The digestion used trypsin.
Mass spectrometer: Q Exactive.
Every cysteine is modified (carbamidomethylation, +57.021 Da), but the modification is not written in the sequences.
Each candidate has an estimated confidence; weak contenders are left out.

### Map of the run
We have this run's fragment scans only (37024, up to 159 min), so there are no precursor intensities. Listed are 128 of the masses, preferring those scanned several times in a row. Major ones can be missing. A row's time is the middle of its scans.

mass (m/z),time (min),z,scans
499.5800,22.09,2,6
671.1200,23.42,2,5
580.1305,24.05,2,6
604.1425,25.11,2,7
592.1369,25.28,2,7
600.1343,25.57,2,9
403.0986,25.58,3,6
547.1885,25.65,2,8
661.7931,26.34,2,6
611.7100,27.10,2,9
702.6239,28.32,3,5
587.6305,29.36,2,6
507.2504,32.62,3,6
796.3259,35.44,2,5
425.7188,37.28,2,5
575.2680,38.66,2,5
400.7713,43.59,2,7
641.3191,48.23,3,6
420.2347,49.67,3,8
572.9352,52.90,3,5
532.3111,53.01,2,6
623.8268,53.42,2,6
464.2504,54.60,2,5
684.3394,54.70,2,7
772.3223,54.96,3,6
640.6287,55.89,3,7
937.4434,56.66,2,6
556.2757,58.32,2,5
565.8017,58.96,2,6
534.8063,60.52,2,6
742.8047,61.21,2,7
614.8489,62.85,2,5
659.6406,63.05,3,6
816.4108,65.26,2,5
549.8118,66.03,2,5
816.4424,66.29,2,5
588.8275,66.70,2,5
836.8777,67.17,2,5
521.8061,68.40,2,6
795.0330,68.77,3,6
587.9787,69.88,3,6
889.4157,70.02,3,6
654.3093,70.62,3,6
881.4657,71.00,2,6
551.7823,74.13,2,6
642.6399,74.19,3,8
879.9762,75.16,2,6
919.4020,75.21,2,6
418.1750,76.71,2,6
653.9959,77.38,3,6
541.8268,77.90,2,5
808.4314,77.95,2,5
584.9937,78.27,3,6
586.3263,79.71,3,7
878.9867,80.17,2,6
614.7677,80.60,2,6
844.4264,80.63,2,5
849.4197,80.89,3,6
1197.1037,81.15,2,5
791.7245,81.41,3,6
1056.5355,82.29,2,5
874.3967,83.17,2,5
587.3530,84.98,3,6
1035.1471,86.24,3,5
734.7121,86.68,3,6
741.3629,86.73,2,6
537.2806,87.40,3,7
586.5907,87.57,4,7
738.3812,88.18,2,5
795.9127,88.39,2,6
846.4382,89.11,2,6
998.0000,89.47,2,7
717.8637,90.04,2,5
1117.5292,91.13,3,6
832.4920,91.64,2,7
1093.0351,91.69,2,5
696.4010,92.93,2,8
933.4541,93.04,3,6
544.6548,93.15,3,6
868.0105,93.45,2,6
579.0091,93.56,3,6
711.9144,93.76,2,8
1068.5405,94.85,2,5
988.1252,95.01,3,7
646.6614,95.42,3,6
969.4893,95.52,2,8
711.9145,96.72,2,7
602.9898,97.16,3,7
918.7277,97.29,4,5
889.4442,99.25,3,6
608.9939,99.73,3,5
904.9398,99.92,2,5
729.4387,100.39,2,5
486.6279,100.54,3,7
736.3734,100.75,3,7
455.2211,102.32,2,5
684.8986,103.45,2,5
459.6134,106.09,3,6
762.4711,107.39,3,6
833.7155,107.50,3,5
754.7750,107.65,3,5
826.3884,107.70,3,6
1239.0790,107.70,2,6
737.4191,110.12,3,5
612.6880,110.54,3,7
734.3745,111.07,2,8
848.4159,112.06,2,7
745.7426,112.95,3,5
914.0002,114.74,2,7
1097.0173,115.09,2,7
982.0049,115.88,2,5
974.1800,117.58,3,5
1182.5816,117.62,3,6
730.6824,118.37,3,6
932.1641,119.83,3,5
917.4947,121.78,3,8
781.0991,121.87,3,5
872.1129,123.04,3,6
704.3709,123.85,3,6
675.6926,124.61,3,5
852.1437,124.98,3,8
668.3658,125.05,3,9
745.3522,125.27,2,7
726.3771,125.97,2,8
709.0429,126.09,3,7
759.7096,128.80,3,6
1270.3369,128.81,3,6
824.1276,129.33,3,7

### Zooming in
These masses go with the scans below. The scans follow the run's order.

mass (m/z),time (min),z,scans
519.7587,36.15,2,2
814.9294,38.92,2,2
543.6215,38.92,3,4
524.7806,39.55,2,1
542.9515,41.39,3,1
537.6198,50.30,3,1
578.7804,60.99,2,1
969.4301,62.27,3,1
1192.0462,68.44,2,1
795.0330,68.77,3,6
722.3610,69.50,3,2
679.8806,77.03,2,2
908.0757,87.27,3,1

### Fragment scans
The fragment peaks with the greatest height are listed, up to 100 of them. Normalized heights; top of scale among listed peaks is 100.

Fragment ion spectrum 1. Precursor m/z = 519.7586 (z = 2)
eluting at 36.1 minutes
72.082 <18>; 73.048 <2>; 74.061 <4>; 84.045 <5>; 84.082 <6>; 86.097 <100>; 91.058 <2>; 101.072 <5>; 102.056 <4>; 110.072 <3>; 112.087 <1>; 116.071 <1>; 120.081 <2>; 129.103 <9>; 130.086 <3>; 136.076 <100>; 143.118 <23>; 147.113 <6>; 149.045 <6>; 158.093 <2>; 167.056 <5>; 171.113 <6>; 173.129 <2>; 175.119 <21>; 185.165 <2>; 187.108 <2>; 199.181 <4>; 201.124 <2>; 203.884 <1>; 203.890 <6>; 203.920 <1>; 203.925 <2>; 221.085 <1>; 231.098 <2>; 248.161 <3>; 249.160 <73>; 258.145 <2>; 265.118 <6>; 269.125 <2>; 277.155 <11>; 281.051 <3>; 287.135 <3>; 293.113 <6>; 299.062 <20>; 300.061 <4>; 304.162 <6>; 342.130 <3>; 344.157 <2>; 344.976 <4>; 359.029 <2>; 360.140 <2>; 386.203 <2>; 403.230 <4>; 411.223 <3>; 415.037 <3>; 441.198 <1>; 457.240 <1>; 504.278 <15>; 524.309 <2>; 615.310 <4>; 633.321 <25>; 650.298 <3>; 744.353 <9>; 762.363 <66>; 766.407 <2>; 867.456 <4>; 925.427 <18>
Peak assignments: {"72.082": "imm. V", "74.061": "imm. T", "84.045": "imm. E-H2O", "86.097": "imm. L/I", "102.056": "imm. E", "112.087": "imm. R-NH3", "136.076": "imm. Y", "158.093": "y(1)-NH3", "173.129": "internal-TV-CO", "175.119": "y(1)", "201.124": "internal-TV", "231.098": "internal-ET", "249.160": "a(2)", "265.118": "internal-YE-CO", "277.155": "b(2)", "287.135": "y(2)-NH3", "293.113": "internal-YE", "304.162": "y(2)", "342.130": "internal-EET-H2O", "360.140": "internal-EET", "386.203": "y(3)-NH3", "403.230": "y(3)", "504.278": "y(4)", "615.310": "y(5)-H2O", "633.321": "y(5)", "744.353": "y(6)-H2O", "762.363": "y(6)", "925.427": "y(7)"}
ID: LYEETVER, 99%

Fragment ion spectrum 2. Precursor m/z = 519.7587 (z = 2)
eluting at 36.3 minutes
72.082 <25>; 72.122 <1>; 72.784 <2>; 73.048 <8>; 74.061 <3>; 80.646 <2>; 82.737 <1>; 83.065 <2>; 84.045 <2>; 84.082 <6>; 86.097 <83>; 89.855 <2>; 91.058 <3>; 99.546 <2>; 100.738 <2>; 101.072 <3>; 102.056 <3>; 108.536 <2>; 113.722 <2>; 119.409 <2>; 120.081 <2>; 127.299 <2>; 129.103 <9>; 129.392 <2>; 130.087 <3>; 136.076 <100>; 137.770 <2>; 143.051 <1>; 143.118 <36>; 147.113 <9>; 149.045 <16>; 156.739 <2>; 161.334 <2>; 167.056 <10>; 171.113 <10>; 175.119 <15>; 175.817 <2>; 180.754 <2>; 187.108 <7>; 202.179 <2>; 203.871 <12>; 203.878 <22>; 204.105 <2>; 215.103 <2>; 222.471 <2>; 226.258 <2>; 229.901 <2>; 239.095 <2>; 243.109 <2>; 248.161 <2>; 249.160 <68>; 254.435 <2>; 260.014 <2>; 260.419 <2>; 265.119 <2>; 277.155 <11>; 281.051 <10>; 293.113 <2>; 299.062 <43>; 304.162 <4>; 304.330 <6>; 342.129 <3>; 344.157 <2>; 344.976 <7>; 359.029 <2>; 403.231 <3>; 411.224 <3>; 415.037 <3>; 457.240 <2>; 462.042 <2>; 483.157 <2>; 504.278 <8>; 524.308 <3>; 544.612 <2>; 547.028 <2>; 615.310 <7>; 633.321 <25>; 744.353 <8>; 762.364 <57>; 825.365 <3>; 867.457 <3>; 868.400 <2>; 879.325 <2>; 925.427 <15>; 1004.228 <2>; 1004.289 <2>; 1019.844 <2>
Same precursor as scan 1 and at about the same time. Recurring here: that scan's b(2), y(1), y(2), y(3), y(4), y(5), y(6) and y(7).
Peak assignments: {"72.082": "imm. V", "74.061": "imm. T", "84.045": "imm. E-H2O", "86.097": "imm. L/I", "102.056": "imm. E", "136.076": "imm. Y", "175.119": "y(1)", "249.160": "a(2)", "265.119": "internal-YE-CO", "277.155": "b(2)", "293.113": "internal-YE", "304.162": "y(2)", "403.231": "y(3)", "504.278": "y(4)", "615.310": "y(5)-H2O", "633.321": "y(5)", "744.353": "y(6)-H2O", "762.364": "y(6)", "925.427": "y(7)"}
ID: LYEETVER, 99%

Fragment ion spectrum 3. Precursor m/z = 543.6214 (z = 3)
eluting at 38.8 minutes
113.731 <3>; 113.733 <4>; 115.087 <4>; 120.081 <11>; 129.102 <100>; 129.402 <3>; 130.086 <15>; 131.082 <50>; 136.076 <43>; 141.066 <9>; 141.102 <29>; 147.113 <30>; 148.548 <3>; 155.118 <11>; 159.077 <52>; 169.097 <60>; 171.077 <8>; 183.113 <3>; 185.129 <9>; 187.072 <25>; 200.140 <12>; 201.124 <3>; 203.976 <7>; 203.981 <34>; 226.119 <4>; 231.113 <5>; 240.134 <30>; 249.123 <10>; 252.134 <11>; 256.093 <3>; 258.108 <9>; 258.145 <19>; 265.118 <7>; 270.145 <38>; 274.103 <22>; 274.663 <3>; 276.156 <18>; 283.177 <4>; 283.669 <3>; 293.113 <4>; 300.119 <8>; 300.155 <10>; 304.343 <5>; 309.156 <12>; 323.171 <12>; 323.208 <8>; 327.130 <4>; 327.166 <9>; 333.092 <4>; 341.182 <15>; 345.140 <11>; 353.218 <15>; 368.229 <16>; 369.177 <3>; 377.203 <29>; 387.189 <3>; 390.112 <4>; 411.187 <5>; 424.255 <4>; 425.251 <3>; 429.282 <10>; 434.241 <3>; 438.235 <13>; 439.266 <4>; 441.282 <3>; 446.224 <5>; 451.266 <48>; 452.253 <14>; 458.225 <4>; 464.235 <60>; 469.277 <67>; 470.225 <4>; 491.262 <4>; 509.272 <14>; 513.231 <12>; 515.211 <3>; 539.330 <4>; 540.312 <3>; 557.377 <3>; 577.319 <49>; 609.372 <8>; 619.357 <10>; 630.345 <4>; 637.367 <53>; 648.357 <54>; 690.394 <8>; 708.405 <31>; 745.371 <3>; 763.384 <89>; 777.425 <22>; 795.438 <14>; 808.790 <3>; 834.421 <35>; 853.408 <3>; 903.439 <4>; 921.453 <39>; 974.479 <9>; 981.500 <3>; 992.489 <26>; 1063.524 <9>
Peak assignments: {"129.102": "y(1)-H2O", "130.086": "y(1)-NH3", "131.082": "internal-AS-CO", "141.066": "internal-AS-H2O", "141.102": "internal-AP-CO", "147.113": "y(1)", "159.077": "internal-AS", "169.097": "internal-AP", "183.113": "b(2)-NH3", "185.129": "internal-AL", "187.072": "internal-AD", "200.140": "b(2)", "201.124": "internal-LS", "240.134": "internal-APA", "252.134": "internal-PAT-H2O", "256.093": "internal-SAD-H2O", "258.108": "internal-ADA", "258.145": "y(2)-H2O", "270.145": "internal-PAT", "274.103": "internal-SAD", "274.663": "b(6)-H2O++", "276.156": "y(2)", "283.669": "b(6)++", "300.155": "internal-DAL", "327.166": "internal-PAAS", "341.182": "internal-APAT", "345.140": "internal-ASAD", "368.229": "b(4)", "377.203": "y(3)", "387.189": "internal-DALS", "438.235": "internal-PATPA", "441.282": "a(5)", "446.224": "y(4)-H2O", "451.266": "b(5)-H2O", "452.253": "b(5)-NH3", "464.235": "y(4)", "469.277": "b(5)", "509.272": "internal-PATPAA", "513.231": "internal-PAASAD", "577.319": "y(5)", "609.372": "a(7)", "619.357": "b(7)-H2O", "630.345": "y(6)-H2O", "637.367": "b(7)", "648.357": "y(6)", "690.394": "b(8)-H2O", "708.405": "b(8)", "745.371": "y(7)-H2O", "763.384": "y(7)", "777.425": "b(9)-H2O", "795.438": "b(9)", "834.421": "y(8)", "903.439": "y(9)-H2O", "921.453": "y(9)", "974.479": "y(10)-H2O", "981.500": "b(11)", "992.489": "y(10)", "1063.524": "y(11)"}
ID: KAPATPAASADALSTEK, 99%

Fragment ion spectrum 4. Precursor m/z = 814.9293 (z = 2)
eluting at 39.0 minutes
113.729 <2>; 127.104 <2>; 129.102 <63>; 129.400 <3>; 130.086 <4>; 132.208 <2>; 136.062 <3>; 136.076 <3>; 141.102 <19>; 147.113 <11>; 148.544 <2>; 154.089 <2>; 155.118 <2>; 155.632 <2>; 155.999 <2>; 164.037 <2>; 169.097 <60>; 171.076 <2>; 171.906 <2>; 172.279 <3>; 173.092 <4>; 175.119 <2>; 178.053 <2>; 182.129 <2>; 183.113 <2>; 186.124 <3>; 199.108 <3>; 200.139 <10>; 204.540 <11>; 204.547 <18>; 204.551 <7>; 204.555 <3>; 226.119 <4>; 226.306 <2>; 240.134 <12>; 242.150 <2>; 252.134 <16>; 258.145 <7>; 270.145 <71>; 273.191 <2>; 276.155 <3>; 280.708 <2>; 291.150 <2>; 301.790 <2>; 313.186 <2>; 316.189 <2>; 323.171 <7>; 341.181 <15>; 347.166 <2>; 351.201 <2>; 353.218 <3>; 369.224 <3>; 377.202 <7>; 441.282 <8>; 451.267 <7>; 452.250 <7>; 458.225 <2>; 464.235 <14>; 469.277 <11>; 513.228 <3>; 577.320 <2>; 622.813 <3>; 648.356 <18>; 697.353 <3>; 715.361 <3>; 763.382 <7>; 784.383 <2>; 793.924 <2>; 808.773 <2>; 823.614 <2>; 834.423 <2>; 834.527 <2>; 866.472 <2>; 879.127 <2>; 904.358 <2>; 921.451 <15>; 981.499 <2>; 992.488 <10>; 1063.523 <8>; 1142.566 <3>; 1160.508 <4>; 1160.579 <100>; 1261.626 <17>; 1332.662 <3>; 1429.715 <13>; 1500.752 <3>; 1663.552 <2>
Same neutral mass as scan 3, at another charge and at about the same time. Recurring here: that scan's y(4), y(5), y(6), y(7), y(8), y(9), y(10) and y(11).
Peak assignments: {"129.102": "y(1)-H2O", "130.086": "y(1)-NH3", "141.102": "internal-AP-CO", "147.113": "y(1)", "169.097": "internal-AP", "173.092": "internal-AT", "182.129": "b(2)-H2O", "183.113": "b(2)-NH3", "199.108": "internal-TP", "200.139": "b(2)", "240.134": "internal-APA", "252.134": "internal-PAT-H2O", "258.145": "y(2)-H2O", "270.145": "internal-PAT", "276.155": "y(2)", "341.181": "internal-APAT", "351.201": "b(4)-NH3", "377.202": "y(3)", "441.282": "a(5)", "451.267": "b(5)-H2O", "452.250": "b(5)-NH3", "464.235": "y(4)", "469.277": "b(5)", "513.228": "internal-PAASAD", "577.320": "y(5)", "648.356": "y(6)", "715.361": "y(15)++", "763.382": "y(7)", "834.423": "y(8)", "866.472": "b(10)", "921.451": "y(9)", "981.499": "b(11)", "992.488": "y(10)", "1063.523": "y(11)", "1142.566": "y(12)-H2O", "1160.579": "y(12)", "1261.626": "y(13)", "1332.662": "y(14)", "1429.715": "y(15)", "1500.752": "y(16)"}
ID: KAPATPAASADALSTEK, 99%

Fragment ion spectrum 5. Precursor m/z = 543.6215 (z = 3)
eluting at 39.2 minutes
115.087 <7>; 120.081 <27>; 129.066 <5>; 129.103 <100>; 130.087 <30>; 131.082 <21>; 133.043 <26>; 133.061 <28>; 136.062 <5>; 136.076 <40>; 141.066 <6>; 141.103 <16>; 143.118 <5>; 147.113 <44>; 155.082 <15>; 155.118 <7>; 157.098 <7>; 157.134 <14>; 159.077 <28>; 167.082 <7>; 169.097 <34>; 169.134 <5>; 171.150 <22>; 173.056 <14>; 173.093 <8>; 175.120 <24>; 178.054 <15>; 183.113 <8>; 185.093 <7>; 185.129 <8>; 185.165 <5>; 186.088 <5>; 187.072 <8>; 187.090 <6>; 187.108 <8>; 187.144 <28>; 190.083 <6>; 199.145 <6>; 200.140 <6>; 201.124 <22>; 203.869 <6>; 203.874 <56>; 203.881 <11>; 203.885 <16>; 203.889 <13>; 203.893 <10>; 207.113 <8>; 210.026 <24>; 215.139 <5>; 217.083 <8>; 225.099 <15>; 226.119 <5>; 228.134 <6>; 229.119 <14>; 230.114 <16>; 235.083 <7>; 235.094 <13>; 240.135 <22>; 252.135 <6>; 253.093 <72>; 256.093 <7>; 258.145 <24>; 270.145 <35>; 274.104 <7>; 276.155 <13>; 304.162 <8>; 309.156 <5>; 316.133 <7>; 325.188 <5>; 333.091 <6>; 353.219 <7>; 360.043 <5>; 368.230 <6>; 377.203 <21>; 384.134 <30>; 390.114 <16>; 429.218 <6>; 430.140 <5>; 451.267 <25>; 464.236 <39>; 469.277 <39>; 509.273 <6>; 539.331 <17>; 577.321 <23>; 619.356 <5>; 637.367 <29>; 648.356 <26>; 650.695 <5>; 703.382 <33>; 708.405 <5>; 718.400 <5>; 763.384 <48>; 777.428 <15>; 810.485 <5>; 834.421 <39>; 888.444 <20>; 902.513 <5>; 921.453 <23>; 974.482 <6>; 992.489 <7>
Same precursor as scan 3 and at about the same time. Recurring here: scan 3's y(3), y(4), y(5), y(6), y(7), y(8), y(9) and y(10).
Peak assignments: {"129.103": "y(1)-H2O", "130.087": "y(1)-NH3", "147.113": "y(1)", "183.113": "b(2)-NH3", "200.140": "b(2)", "230.114": "internal-AAS", "240.135": "internal-APA", "252.135": "internal-PAT-H2O", "256.093": "internal-SAD-H2O", "258.145": "y(2)-H2O", "270.145": "internal-PAT", "274.104": "internal-SAD", "276.155": "y(2)", "368.230": "b(4)", "377.203": "y(3)", "451.267": "b(5)-H2O", "464.236": "y(4)", "469.277": "b(5)", "509.273": "internal-PATPAA", "577.321": "y(5)", "619.356": "b(7)-H2O", "637.367": "b(7)", "648.356": "y(6)", "708.405": "b(8)", "763.384": "y(7)", "777.428": "b(9)-H2O", "834.421": "y(8)", "921.453": "y(9)", "974.482": "y(10)-H2O", "992.489": "y(10)"}
ID: KAPATPAASADALSTEK, 99%

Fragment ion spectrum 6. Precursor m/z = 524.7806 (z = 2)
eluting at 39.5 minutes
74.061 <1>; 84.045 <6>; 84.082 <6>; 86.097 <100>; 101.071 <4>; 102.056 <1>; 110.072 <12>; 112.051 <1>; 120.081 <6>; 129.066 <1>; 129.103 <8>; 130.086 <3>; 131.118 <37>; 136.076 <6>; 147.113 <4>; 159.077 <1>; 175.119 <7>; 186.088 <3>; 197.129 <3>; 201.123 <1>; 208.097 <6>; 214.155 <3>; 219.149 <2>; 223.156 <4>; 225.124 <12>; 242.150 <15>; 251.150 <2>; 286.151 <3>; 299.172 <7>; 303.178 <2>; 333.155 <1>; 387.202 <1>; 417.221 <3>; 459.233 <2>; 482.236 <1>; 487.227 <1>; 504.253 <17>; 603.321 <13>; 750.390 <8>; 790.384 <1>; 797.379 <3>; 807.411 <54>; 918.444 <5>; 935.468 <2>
Peak assignments: {"84.045": "imm. Q-NH3", "84.082": "imm. K-NH3", "86.097": "imm. L/I", "101.071": "a(1)", "120.081": "imm. F", "175.119": "y(1)", "186.088": "internal-NA", "214.155": "a(2)", "225.124": "b(2)-NH3", "242.150": "b(2)", "299.172": "b(3)", "603.321": "y(5)", "750.390": "y(6)", "790.384": "y(7)-NH3", "807.411": "y(7)"}
ID: QLGFKNADR, 45% / LQGFKNADR, 20%

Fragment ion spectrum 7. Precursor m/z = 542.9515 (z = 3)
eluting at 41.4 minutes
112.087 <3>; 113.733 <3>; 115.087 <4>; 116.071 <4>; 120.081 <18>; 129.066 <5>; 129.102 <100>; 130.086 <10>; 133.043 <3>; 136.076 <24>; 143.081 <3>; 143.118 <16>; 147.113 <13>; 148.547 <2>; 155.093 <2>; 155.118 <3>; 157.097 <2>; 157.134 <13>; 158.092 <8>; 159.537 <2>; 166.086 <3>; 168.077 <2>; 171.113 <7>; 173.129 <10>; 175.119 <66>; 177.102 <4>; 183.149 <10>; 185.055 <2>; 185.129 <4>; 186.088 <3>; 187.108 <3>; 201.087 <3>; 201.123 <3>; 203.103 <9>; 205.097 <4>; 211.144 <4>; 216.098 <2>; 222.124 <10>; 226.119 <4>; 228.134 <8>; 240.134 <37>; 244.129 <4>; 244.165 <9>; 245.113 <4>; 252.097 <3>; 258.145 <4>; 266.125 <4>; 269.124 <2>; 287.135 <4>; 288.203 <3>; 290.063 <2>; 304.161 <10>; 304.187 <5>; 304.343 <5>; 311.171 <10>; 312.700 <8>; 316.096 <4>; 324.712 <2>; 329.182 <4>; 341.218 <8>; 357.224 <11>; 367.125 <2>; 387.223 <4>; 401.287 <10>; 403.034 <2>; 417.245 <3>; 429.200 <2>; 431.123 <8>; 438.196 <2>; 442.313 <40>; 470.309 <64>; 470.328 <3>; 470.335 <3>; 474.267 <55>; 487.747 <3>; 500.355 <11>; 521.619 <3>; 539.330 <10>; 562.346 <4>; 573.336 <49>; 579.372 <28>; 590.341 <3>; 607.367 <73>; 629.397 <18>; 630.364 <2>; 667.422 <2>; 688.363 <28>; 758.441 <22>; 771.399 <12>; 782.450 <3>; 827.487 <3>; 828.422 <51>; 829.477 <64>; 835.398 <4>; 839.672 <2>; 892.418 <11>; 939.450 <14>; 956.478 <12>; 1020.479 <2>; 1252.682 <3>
Peak assignments: {"112.087": "imm. R-NH3", "158.092": "y(1)-NH3", "175.119": "y(1)", "287.135": "y(2)-NH3", "304.161": "y(2)", "304.187": "b(5)++", "357.224": "b(3)", "417.245": "y(3)", "438.196": "y(8)-NH3++", "442.313": "a(4)", "470.309": "b(4)", "474.267": "y(4)", "521.619": "precursor-CH4SO+++", "573.336": "y(5)", "579.372": "a(5)", "590.341": "b(5)-NH3", "607.367": "b(5)", "688.363": "y(6)", "771.399": "y(7)-CH4SO", "828.422": "y(8)-CH4SO", "835.398": "y(7)", "892.418": "y(8)", "956.478": "y(9)-CH4SO", "1020.479": "y(9)"}
ID: RLSIHQGM(+15.99)DVGLER, 99%

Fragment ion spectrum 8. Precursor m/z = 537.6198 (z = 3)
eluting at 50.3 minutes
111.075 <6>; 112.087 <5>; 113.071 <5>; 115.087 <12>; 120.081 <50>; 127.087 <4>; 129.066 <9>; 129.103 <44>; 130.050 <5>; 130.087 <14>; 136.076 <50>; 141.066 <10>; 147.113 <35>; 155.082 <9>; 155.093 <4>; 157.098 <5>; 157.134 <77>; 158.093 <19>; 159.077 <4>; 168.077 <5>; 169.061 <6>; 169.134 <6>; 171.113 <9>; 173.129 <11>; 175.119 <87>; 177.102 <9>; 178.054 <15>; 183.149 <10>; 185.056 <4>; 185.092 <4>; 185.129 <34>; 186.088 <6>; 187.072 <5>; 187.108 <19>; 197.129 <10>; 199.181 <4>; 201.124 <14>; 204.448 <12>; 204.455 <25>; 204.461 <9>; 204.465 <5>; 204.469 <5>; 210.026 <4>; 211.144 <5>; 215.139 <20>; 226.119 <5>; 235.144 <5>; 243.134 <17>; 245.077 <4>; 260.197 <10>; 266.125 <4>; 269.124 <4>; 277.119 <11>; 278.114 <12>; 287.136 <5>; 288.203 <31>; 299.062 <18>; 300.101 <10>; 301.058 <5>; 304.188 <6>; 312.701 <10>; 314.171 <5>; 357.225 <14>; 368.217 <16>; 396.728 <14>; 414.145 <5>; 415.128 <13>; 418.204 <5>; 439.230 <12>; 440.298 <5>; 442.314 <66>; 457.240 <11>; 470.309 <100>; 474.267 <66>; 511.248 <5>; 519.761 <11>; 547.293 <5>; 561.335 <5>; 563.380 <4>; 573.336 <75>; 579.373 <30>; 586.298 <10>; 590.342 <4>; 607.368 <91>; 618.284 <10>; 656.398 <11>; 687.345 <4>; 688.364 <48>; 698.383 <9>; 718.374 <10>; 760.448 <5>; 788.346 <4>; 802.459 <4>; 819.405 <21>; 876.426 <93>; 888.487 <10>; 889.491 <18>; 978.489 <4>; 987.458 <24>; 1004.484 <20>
Relative to scan 7, this peptide measures about 16.00 Da lighter. Shared peaks include scan 7's b(3), b(4), b(5), b(5)++, y(1), y(4), y(5) and y(6). Moved by the same mass: scan 7's y(7) to 819.405, y(8) to 876.426, y(9) to 1004.484.
Peak assignments: {"112.087": "imm. R-NH3", "127.087": "b(2)-NH3++", "129.103": "internal-VG-CO", "157.098": "internal-VG", "158.093": "y(1)-NH3", "171.113": "internal-GL", "173.129": "internal-LS-CO", "175.119": "y(1)", "186.088": "internal-QG", "201.124": "internal-LS", "215.139": "internal-LE-CO", "243.134": "internal-LE", "266.125": "internal-HQ", "287.136": "y(2)-NH3", "304.188": "b(5)++", "357.225": "b(3)", "368.217": "b(6)++", "396.728": "b(7)++", "442.314": "a(4)", "457.240": "y(4)-NH3", "470.309": "b(4)", "474.267": "y(4)", "511.248": "b(9)-NH3++", "519.761": "b(9)++", "573.336": "y(5)", "579.373": "a(5)", "590.342": "b(5)-NH3", "607.368": "b(5)", "688.364": "y(6)", "819.405": "y(7)", "876.426": "y(8)", "987.458": "y(9)-NH3", "1004.484": "y(9)"}
ID: RLSIHQGMDVGLER, 99%

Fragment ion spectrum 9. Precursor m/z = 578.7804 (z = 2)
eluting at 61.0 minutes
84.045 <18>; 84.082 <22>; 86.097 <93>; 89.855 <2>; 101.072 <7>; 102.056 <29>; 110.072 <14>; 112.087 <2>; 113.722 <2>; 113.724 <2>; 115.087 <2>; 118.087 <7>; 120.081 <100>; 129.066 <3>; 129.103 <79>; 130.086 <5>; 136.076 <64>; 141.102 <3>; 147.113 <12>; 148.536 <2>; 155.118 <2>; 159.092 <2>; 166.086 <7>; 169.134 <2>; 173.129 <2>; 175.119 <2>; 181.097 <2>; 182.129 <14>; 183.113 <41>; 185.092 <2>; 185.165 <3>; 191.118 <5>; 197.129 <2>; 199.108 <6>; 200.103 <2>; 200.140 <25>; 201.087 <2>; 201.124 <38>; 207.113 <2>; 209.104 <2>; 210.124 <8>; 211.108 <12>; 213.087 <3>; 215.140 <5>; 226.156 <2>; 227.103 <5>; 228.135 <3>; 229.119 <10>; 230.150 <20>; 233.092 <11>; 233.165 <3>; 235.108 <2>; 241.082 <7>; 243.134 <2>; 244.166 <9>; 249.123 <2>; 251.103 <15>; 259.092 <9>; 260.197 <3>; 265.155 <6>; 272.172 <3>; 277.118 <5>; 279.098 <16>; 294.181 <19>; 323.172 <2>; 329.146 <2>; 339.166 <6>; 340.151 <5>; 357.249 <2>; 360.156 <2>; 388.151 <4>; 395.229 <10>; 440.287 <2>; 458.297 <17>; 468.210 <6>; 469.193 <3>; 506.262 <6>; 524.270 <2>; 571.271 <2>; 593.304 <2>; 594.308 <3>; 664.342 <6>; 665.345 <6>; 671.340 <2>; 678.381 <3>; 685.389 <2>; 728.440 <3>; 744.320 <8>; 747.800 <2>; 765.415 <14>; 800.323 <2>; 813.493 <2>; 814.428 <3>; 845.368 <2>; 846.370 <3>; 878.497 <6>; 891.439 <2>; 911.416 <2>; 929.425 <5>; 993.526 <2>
Peak assignments: {"84.045": "imm. E-H2O", "84.082": "imm. K-NH3", "101.072": "a(1)", "102.056": "imm. E", "120.081": "imm. F", "166.086": "y(1)", "200.140": "a(2)", "210.124": "b(2)-H2O", "211.108": "b(2)-NH3", "228.135": "b(2)", "294.181": "y(2)", "339.166": "b(3)-H2O", "340.151": "b(3)-NH3", "395.229": "y(3)", "468.210": "b(4)-H2O", "469.193": "b(4)-NH3", "506.262": "y(4)-H2O", "524.270": "y(4)", "671.340": "y(5)", "744.320": "b(6)-H2O", "845.368": "b(7)-H2O", "911.416": "y(7)-H2O", "929.425": "y(7)"}
ID: QVEEFETKF, 95%

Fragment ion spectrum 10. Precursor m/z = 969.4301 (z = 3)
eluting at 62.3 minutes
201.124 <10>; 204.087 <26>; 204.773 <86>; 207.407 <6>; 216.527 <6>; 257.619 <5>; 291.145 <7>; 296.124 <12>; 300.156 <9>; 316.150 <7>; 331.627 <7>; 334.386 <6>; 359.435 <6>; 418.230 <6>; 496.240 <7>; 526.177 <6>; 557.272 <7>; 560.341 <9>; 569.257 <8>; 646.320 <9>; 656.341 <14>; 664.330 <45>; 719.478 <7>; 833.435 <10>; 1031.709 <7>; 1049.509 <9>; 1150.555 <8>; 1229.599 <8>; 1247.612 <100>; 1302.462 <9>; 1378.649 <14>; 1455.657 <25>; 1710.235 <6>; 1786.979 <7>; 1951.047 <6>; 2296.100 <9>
Peak assignments: {"201.124": "b(2)", "300.156": "internal-GEL", "316.150": "b(3)", "560.341": "y(5)", "833.435": "y(8)", "1049.509": "y(10)", "1150.555": "y(11)", "1229.599": "y(12)-H2O", "1247.612": "y(12)", "1302.462": "b(13)", "1378.649": "y(13)"}
ID: SIDDGDEDGPDGELLMPTTDGSESPTKK, 90%

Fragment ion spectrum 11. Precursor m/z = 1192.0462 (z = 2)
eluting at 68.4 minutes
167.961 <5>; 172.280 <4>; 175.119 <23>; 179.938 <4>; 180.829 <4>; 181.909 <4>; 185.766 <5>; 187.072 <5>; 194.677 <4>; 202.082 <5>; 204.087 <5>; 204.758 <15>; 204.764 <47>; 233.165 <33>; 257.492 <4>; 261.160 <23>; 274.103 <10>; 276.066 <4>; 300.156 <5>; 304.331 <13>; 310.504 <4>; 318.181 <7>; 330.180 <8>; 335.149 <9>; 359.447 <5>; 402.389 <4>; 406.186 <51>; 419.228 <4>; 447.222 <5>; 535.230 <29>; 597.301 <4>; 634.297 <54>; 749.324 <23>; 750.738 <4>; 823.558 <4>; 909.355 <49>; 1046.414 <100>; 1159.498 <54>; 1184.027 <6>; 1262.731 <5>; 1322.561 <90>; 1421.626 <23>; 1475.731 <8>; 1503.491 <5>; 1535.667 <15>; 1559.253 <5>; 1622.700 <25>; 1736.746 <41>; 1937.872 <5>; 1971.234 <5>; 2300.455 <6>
Peak assignments: {"175.119": "y(1)", "187.072": "internal-GE", "202.082": "internal-NS", "233.165": "a(2)", "261.160": "b(2)", "274.103": "internal-GES", "276.066": "internal-CD", "300.156": "internal-IGE", "318.181": "b(3)", "335.149": "y(2)", "406.186": "y(3)", "419.228": "a(4)", "447.222": "b(4)", "535.230": "y(4)", "634.297": "y(5)", "749.324": "y(6)", "909.355": "y(7)", "1046.414": "y(8)", "1159.498": "y(9)", "1322.561": "y(10)", "1421.626": "y(11)", "1535.667": "y(12)", "1622.700": "y(13)", "1736.746": "y(14)"}
ID: FIGESLNSNVYLHCDVEACR, 99%

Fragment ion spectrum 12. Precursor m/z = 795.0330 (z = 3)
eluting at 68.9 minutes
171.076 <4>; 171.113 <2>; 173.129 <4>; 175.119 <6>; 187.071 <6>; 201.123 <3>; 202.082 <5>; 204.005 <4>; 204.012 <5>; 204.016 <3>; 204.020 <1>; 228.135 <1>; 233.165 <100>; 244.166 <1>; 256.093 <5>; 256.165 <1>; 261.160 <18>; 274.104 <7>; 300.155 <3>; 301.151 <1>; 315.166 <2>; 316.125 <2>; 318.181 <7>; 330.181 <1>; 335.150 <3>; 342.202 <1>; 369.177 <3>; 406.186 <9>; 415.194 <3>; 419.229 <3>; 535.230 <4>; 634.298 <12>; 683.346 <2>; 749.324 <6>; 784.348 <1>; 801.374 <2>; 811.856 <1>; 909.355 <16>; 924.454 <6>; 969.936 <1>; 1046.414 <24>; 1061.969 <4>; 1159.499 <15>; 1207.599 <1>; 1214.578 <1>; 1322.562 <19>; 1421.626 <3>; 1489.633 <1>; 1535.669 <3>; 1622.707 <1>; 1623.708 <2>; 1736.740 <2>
Same neutral mass as scan 11, at another charge and at about the same time. Shared peaks include scan 11's y(7), y(8), y(9), y(10), y(11), y(12), y(13) and y(14).
Peak assignments: {"171.113": "internal-IG", "173.129": "internal-SL-CO", "175.119": "y(1)", "187.071": "internal-GE", "201.123": "internal-SL", "202.082": "internal-NS", "228.135": "internal-LN", "233.165": "a(2)", "256.093": "internal-GES-H2O", "261.160": "b(2)", "274.104": "internal-GES", "300.155": "internal-IGE", "301.151": "internal-SNV", "315.166": "internal-SLN", "316.125": "internal-NSN", "318.181": "b(3)", "335.150": "y(2)", "406.186": "y(3)", "415.194": "internal-NSNV", "535.230": "y(4)", "634.298": "y(5)", "749.324": "y(6)", "811.856": "y(13)++", "909.355": "y(7)", "1046.414": "y(8)", "1061.969": "y(18)++", "1159.499": "y(9)", "1322.562": "y(10)", "1421.626": "y(11)", "1535.669": "y(12)", "1622.707": "y(13)", "1623.708": "y(13) isotope", "1736.740": "y(14)"}
ID: FIGESLNSNVYLHCDVEACR, 99%

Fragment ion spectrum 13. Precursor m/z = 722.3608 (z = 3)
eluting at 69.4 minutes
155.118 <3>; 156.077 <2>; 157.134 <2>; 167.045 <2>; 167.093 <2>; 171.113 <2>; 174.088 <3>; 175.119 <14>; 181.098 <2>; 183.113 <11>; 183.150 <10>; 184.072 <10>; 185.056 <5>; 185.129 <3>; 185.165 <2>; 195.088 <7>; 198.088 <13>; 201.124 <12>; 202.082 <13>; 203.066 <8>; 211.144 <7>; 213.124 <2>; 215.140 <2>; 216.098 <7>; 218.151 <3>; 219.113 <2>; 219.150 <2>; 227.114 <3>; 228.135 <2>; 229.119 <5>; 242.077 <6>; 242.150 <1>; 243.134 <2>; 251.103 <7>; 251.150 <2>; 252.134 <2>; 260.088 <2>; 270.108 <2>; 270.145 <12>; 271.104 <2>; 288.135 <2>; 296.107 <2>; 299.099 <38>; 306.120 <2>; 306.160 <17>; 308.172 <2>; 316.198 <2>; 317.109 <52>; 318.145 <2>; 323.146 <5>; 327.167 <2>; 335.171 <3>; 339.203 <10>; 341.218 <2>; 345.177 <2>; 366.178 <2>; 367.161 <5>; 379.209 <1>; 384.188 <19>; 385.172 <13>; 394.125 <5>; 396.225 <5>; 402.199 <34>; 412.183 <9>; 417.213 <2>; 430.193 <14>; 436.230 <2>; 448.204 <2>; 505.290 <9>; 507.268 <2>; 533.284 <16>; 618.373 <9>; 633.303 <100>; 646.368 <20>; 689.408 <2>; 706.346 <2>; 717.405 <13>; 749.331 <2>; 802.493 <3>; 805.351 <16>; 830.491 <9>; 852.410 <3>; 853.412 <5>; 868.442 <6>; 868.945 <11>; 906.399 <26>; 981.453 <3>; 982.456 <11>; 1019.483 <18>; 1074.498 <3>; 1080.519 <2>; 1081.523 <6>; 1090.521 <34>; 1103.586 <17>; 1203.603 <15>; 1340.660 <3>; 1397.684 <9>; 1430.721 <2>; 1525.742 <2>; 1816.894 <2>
Peak assignments: {"157.134": "internal-LA-CO", "167.093": "internal-GH-CO", "174.088": "a(3)", "175.119": "y(1)", "183.150": "internal-IP-CO", "184.072": "b(3)-H2O", "185.056": "internal-SD-H2O", "185.129": "internal-LA", "195.088": "internal-GH", "201.124": "internal-DI-CO", "202.082": "b(3)", "203.066": "internal-SD", "211.144": "internal-IP", "215.140": "internal-LT", "229.119": "internal-DI", "242.077": "internal-GSD-H2O", "242.150": "internal-LQ", "251.150": "internal-HL", "260.088": "internal-GSD", "270.108": "internal-GDP", "299.099": "b(4)-H2O", "306.160": "y(2)", "308.172": "internal-GHL", "317.109": "b(4)", "323.146": "internal-QGH", "339.203": "internal-PLQ", "379.209": "internal-GHLA", "396.225": "internal-PLQG", "402.199": "a(5)", "412.183": "b(5)-H2O", "430.193": "b(5)", "436.230": "internal-LQGH", "533.284": "internal-PLQGH", "633.303": "y(5)", "646.368": "internal-PLQGHL", "805.351": "y(7)", "868.442": "y(16)++", "868.945": "y(16)++ isotope", "906.399": "y(8)", "1019.483": "y(9)", "1090.521": "y(10)", "1203.603": "y(11)", "1340.660": "y(12)", "1397.684": "y(13)", "1525.742": "y(14)"}
ID: GGSDIPLQGHLALTGDPTEMR, 99%

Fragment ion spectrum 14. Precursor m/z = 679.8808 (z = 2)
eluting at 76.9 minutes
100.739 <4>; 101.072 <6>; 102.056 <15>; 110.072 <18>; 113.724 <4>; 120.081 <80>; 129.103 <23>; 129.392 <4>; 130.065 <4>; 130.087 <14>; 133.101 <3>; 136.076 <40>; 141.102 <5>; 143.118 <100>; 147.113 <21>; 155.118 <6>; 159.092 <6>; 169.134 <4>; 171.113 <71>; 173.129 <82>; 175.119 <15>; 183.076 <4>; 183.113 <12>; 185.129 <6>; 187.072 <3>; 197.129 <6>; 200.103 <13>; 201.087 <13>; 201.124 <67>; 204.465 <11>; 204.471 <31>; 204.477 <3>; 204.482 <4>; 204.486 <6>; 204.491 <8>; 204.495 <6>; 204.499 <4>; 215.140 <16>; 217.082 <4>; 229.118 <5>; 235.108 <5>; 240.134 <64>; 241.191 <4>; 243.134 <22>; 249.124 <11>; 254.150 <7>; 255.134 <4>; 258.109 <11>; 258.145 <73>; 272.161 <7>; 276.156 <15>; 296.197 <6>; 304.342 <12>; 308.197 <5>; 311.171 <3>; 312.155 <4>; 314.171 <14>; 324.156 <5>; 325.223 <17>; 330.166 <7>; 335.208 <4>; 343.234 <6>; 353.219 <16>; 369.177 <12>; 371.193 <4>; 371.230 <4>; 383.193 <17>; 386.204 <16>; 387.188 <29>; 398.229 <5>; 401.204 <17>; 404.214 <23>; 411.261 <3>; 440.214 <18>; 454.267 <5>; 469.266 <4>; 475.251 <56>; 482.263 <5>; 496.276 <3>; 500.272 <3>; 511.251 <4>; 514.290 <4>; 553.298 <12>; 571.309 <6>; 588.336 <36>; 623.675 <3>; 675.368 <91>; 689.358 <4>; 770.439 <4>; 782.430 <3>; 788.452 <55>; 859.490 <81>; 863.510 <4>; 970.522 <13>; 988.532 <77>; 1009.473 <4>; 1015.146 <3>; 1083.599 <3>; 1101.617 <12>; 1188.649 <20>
Peak assignments: {"101.072": "imm. Q", "102.056": "imm. E", "129.103": "y(1)-H2O", "130.087": "y(1)-NH3", "143.118": "a(2)", "147.113": "y(1)", "171.113": "b(2)", "173.129": "internal-LS-CO", "183.076": "internal-EA-H2O", "183.113": "internal-LS-H2O", "185.129": "internal-AL", "200.103": "internal-AQ", "201.087": "internal-EA", "201.124": "internal-LS", "215.140": "internal-LE-CO", "240.134": "b(3)-H2O", "243.134": "internal-LE", "254.150": "internal-ALS-H2O", "258.109": "internal-QE", "258.145": "b(3)", "272.161": "internal-ALS", "276.156": "y(2)", "312.155": "internal-SLE-H2O", "314.171": "internal-LEA", "330.166": "internal-SLE", "343.234": "a(4)", "353.219": "b(4)-H2O", "371.230": "b(4)", "386.204": "y(3)-H2O", "387.188": "y(3)-NH3", "401.204": "internal-SLEA", "404.214": "y(3)", "475.251": "y(4)", "482.263": "b(5)-H2O", "500.272": "b(5)", "553.298": "b(6)-H2O", "571.309": "b(6)", "588.336": "y(5)", "675.368": "y(6)", "770.439": "y(7)-H2O", "788.452": "y(7)", "859.490": "y(8)", "970.522": "y(9)-H2O", "988.532": "y(9)", "1083.599": "b(11)", "1101.617": "y(10)", "1188.649": "y(11)"}
ID: GLSLEALSLAQEK, 99%

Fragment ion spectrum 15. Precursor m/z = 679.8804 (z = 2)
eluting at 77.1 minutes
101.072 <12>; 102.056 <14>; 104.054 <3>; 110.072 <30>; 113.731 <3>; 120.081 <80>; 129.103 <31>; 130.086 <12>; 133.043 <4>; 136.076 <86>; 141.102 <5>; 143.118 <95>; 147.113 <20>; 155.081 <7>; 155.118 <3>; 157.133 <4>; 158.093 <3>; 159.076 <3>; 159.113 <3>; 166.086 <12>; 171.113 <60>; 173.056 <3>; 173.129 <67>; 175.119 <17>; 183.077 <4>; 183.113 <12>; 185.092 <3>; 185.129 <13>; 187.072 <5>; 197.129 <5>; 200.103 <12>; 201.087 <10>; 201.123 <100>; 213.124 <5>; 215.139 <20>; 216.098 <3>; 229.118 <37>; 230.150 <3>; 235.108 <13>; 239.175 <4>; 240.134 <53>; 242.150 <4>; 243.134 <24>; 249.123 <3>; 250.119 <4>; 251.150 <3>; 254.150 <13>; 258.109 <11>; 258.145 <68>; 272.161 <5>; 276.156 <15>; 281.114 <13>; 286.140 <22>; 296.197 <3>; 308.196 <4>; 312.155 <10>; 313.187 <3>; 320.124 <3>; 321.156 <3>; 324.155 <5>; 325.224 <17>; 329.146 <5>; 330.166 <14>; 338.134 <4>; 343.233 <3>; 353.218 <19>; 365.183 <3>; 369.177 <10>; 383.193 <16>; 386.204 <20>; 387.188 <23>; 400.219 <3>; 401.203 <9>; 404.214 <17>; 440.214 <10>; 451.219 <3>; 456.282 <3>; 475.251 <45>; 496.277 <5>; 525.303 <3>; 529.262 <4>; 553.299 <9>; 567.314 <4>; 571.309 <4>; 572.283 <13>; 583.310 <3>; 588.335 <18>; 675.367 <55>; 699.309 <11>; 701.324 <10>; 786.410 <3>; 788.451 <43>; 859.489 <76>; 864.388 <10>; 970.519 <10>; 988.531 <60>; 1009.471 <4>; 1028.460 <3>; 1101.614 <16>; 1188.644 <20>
The same precursor as scan 14 and at about the same time. Recurring here: scan 14's y(4), y(5), y(6), y(7), y(8), y(9), y(10) and y(11).
Peak assignments: {"101.072": "imm. Q", "102.056": "imm. E", "129.103": "y(1)-H2O", "130.086": "y(1)-NH3", "143.118": "a(2)", "147.113": "y(1)", "157.133": "internal-AL-CO", "171.113": "b(2)", "173.129": "internal-LS-CO", "183.077": "internal-EA-H2O", "183.113": "internal-LS-H2O", "185.129": "internal-AL", "200.103": "internal-AQ", "201.087": "internal-EA", "201.123": "internal-LS", "215.139": "internal-LE-CO", "230.150": "a(3)", "240.134": "b(3)-H2O", "243.134": "internal-LE", "254.150": "internal-ALS-H2O", "258.109": "internal-QE", "258.145": "b(3)", "272.161": "internal-ALS", "276.156": "y(2)", "312.155": "internal-SLE-H2O", "313.187": "internal-LAQ", "329.146": "internal-AQE", "330.166": "internal-SLE", "353.218": "b(4)-H2O", "386.204": "y(3)-H2O", "387.188": "y(3)-NH3", "400.219": "internal-SLAQ", "401.203": "internal-SLEA", "404.214": "y(3)", "475.251": "y(4)", "553.299": "b(6)-H2O", "571.309": "b(6)", "588.335": "y(5)", "675.367": "y(6)", "788.451": "y(7)", "859.489": "y(8)", "970.519": "y(9)-H2O", "988.531": "y(9)", "1101.614": "y(10)", "1188.644": "y(11)"}
ID: GLSLEALSLAQEK, 99%

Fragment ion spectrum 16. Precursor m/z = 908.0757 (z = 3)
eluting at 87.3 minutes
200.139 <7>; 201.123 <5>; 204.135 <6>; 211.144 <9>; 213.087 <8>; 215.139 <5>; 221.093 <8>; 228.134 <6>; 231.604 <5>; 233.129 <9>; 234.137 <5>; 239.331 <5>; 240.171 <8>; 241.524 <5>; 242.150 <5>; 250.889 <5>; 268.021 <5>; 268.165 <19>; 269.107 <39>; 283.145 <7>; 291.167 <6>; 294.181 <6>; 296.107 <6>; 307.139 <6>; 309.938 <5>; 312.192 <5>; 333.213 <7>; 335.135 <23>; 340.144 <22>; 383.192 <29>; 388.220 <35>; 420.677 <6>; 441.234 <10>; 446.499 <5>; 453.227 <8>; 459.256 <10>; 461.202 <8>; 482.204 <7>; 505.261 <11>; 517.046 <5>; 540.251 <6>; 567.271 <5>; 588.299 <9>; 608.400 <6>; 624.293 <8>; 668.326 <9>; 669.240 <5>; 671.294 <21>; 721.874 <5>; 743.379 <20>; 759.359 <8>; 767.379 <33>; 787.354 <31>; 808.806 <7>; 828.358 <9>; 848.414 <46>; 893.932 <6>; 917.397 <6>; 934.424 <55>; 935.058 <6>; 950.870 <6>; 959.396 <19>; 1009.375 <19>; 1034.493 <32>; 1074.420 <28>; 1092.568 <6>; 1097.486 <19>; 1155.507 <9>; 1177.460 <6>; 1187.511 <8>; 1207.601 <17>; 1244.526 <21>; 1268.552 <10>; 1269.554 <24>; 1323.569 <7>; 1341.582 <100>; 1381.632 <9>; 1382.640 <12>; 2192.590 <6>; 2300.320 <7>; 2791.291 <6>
Peak assignments: {"200.139": "internal-IN-CO", "211.144": "internal-LP", "221.093": "internal-GY", "228.134": "internal-IN", "268.165": "internal-LPG", "269.107": "b(2)", "333.213": "y(3)", "335.135": "internal-NGY", "340.144": "b(3)", "383.192": "internal-PGLD", "453.227": "b(4)", "482.204": "internal-NGYF", "505.261": "y(5)", "567.271": "b(5)", "624.293": "b(6)", "668.326": "y(6)", "671.294": "y(12)++", "759.359": "b(14)-H2O++", "787.354": "b(7)", "828.358": "y(7)", "917.397": "b(8)-NH3", "934.424": "b(8)", "959.396": "y(8)", "1074.420": "y(9)", "1097.486": "b(9)", "1187.511": "y(10)", "1244.526": "y(11)", "1268.552": "b(11)", "1323.569": "y(12)-H2O", "1341.582": "y(12)", "1381.632": "b(12)", "1382.640": "b(12) isotope"}
ID: MHAINGYFYGNLPGLDMCYGDSVK, 99%

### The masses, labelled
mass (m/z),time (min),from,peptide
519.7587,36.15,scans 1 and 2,LYEETVER
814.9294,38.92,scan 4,KAPATPAASADALSTEK
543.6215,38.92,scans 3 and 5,KAPATPAASADALSTEK
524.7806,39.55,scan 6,QLGFKNADR (only a guess)
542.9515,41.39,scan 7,RLSIHQGM(+15.99)DVGLER
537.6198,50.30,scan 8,RLSIHQGMDVGLER
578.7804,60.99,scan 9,QVEEFETKF
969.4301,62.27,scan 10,SIDDGDEDGPDGELLMPTTDGSESPTKK
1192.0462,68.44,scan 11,FIGESLNSNVYLHCDVEACR
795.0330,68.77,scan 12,FIGESLNSNVYLHCDVEACR
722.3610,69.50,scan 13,GGSDIPLQGHLALTGDPTEMR
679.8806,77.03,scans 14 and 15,GLSLEALSLAQEK
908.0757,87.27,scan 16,MHAINGYFYGNLPGLDMCYGDSVK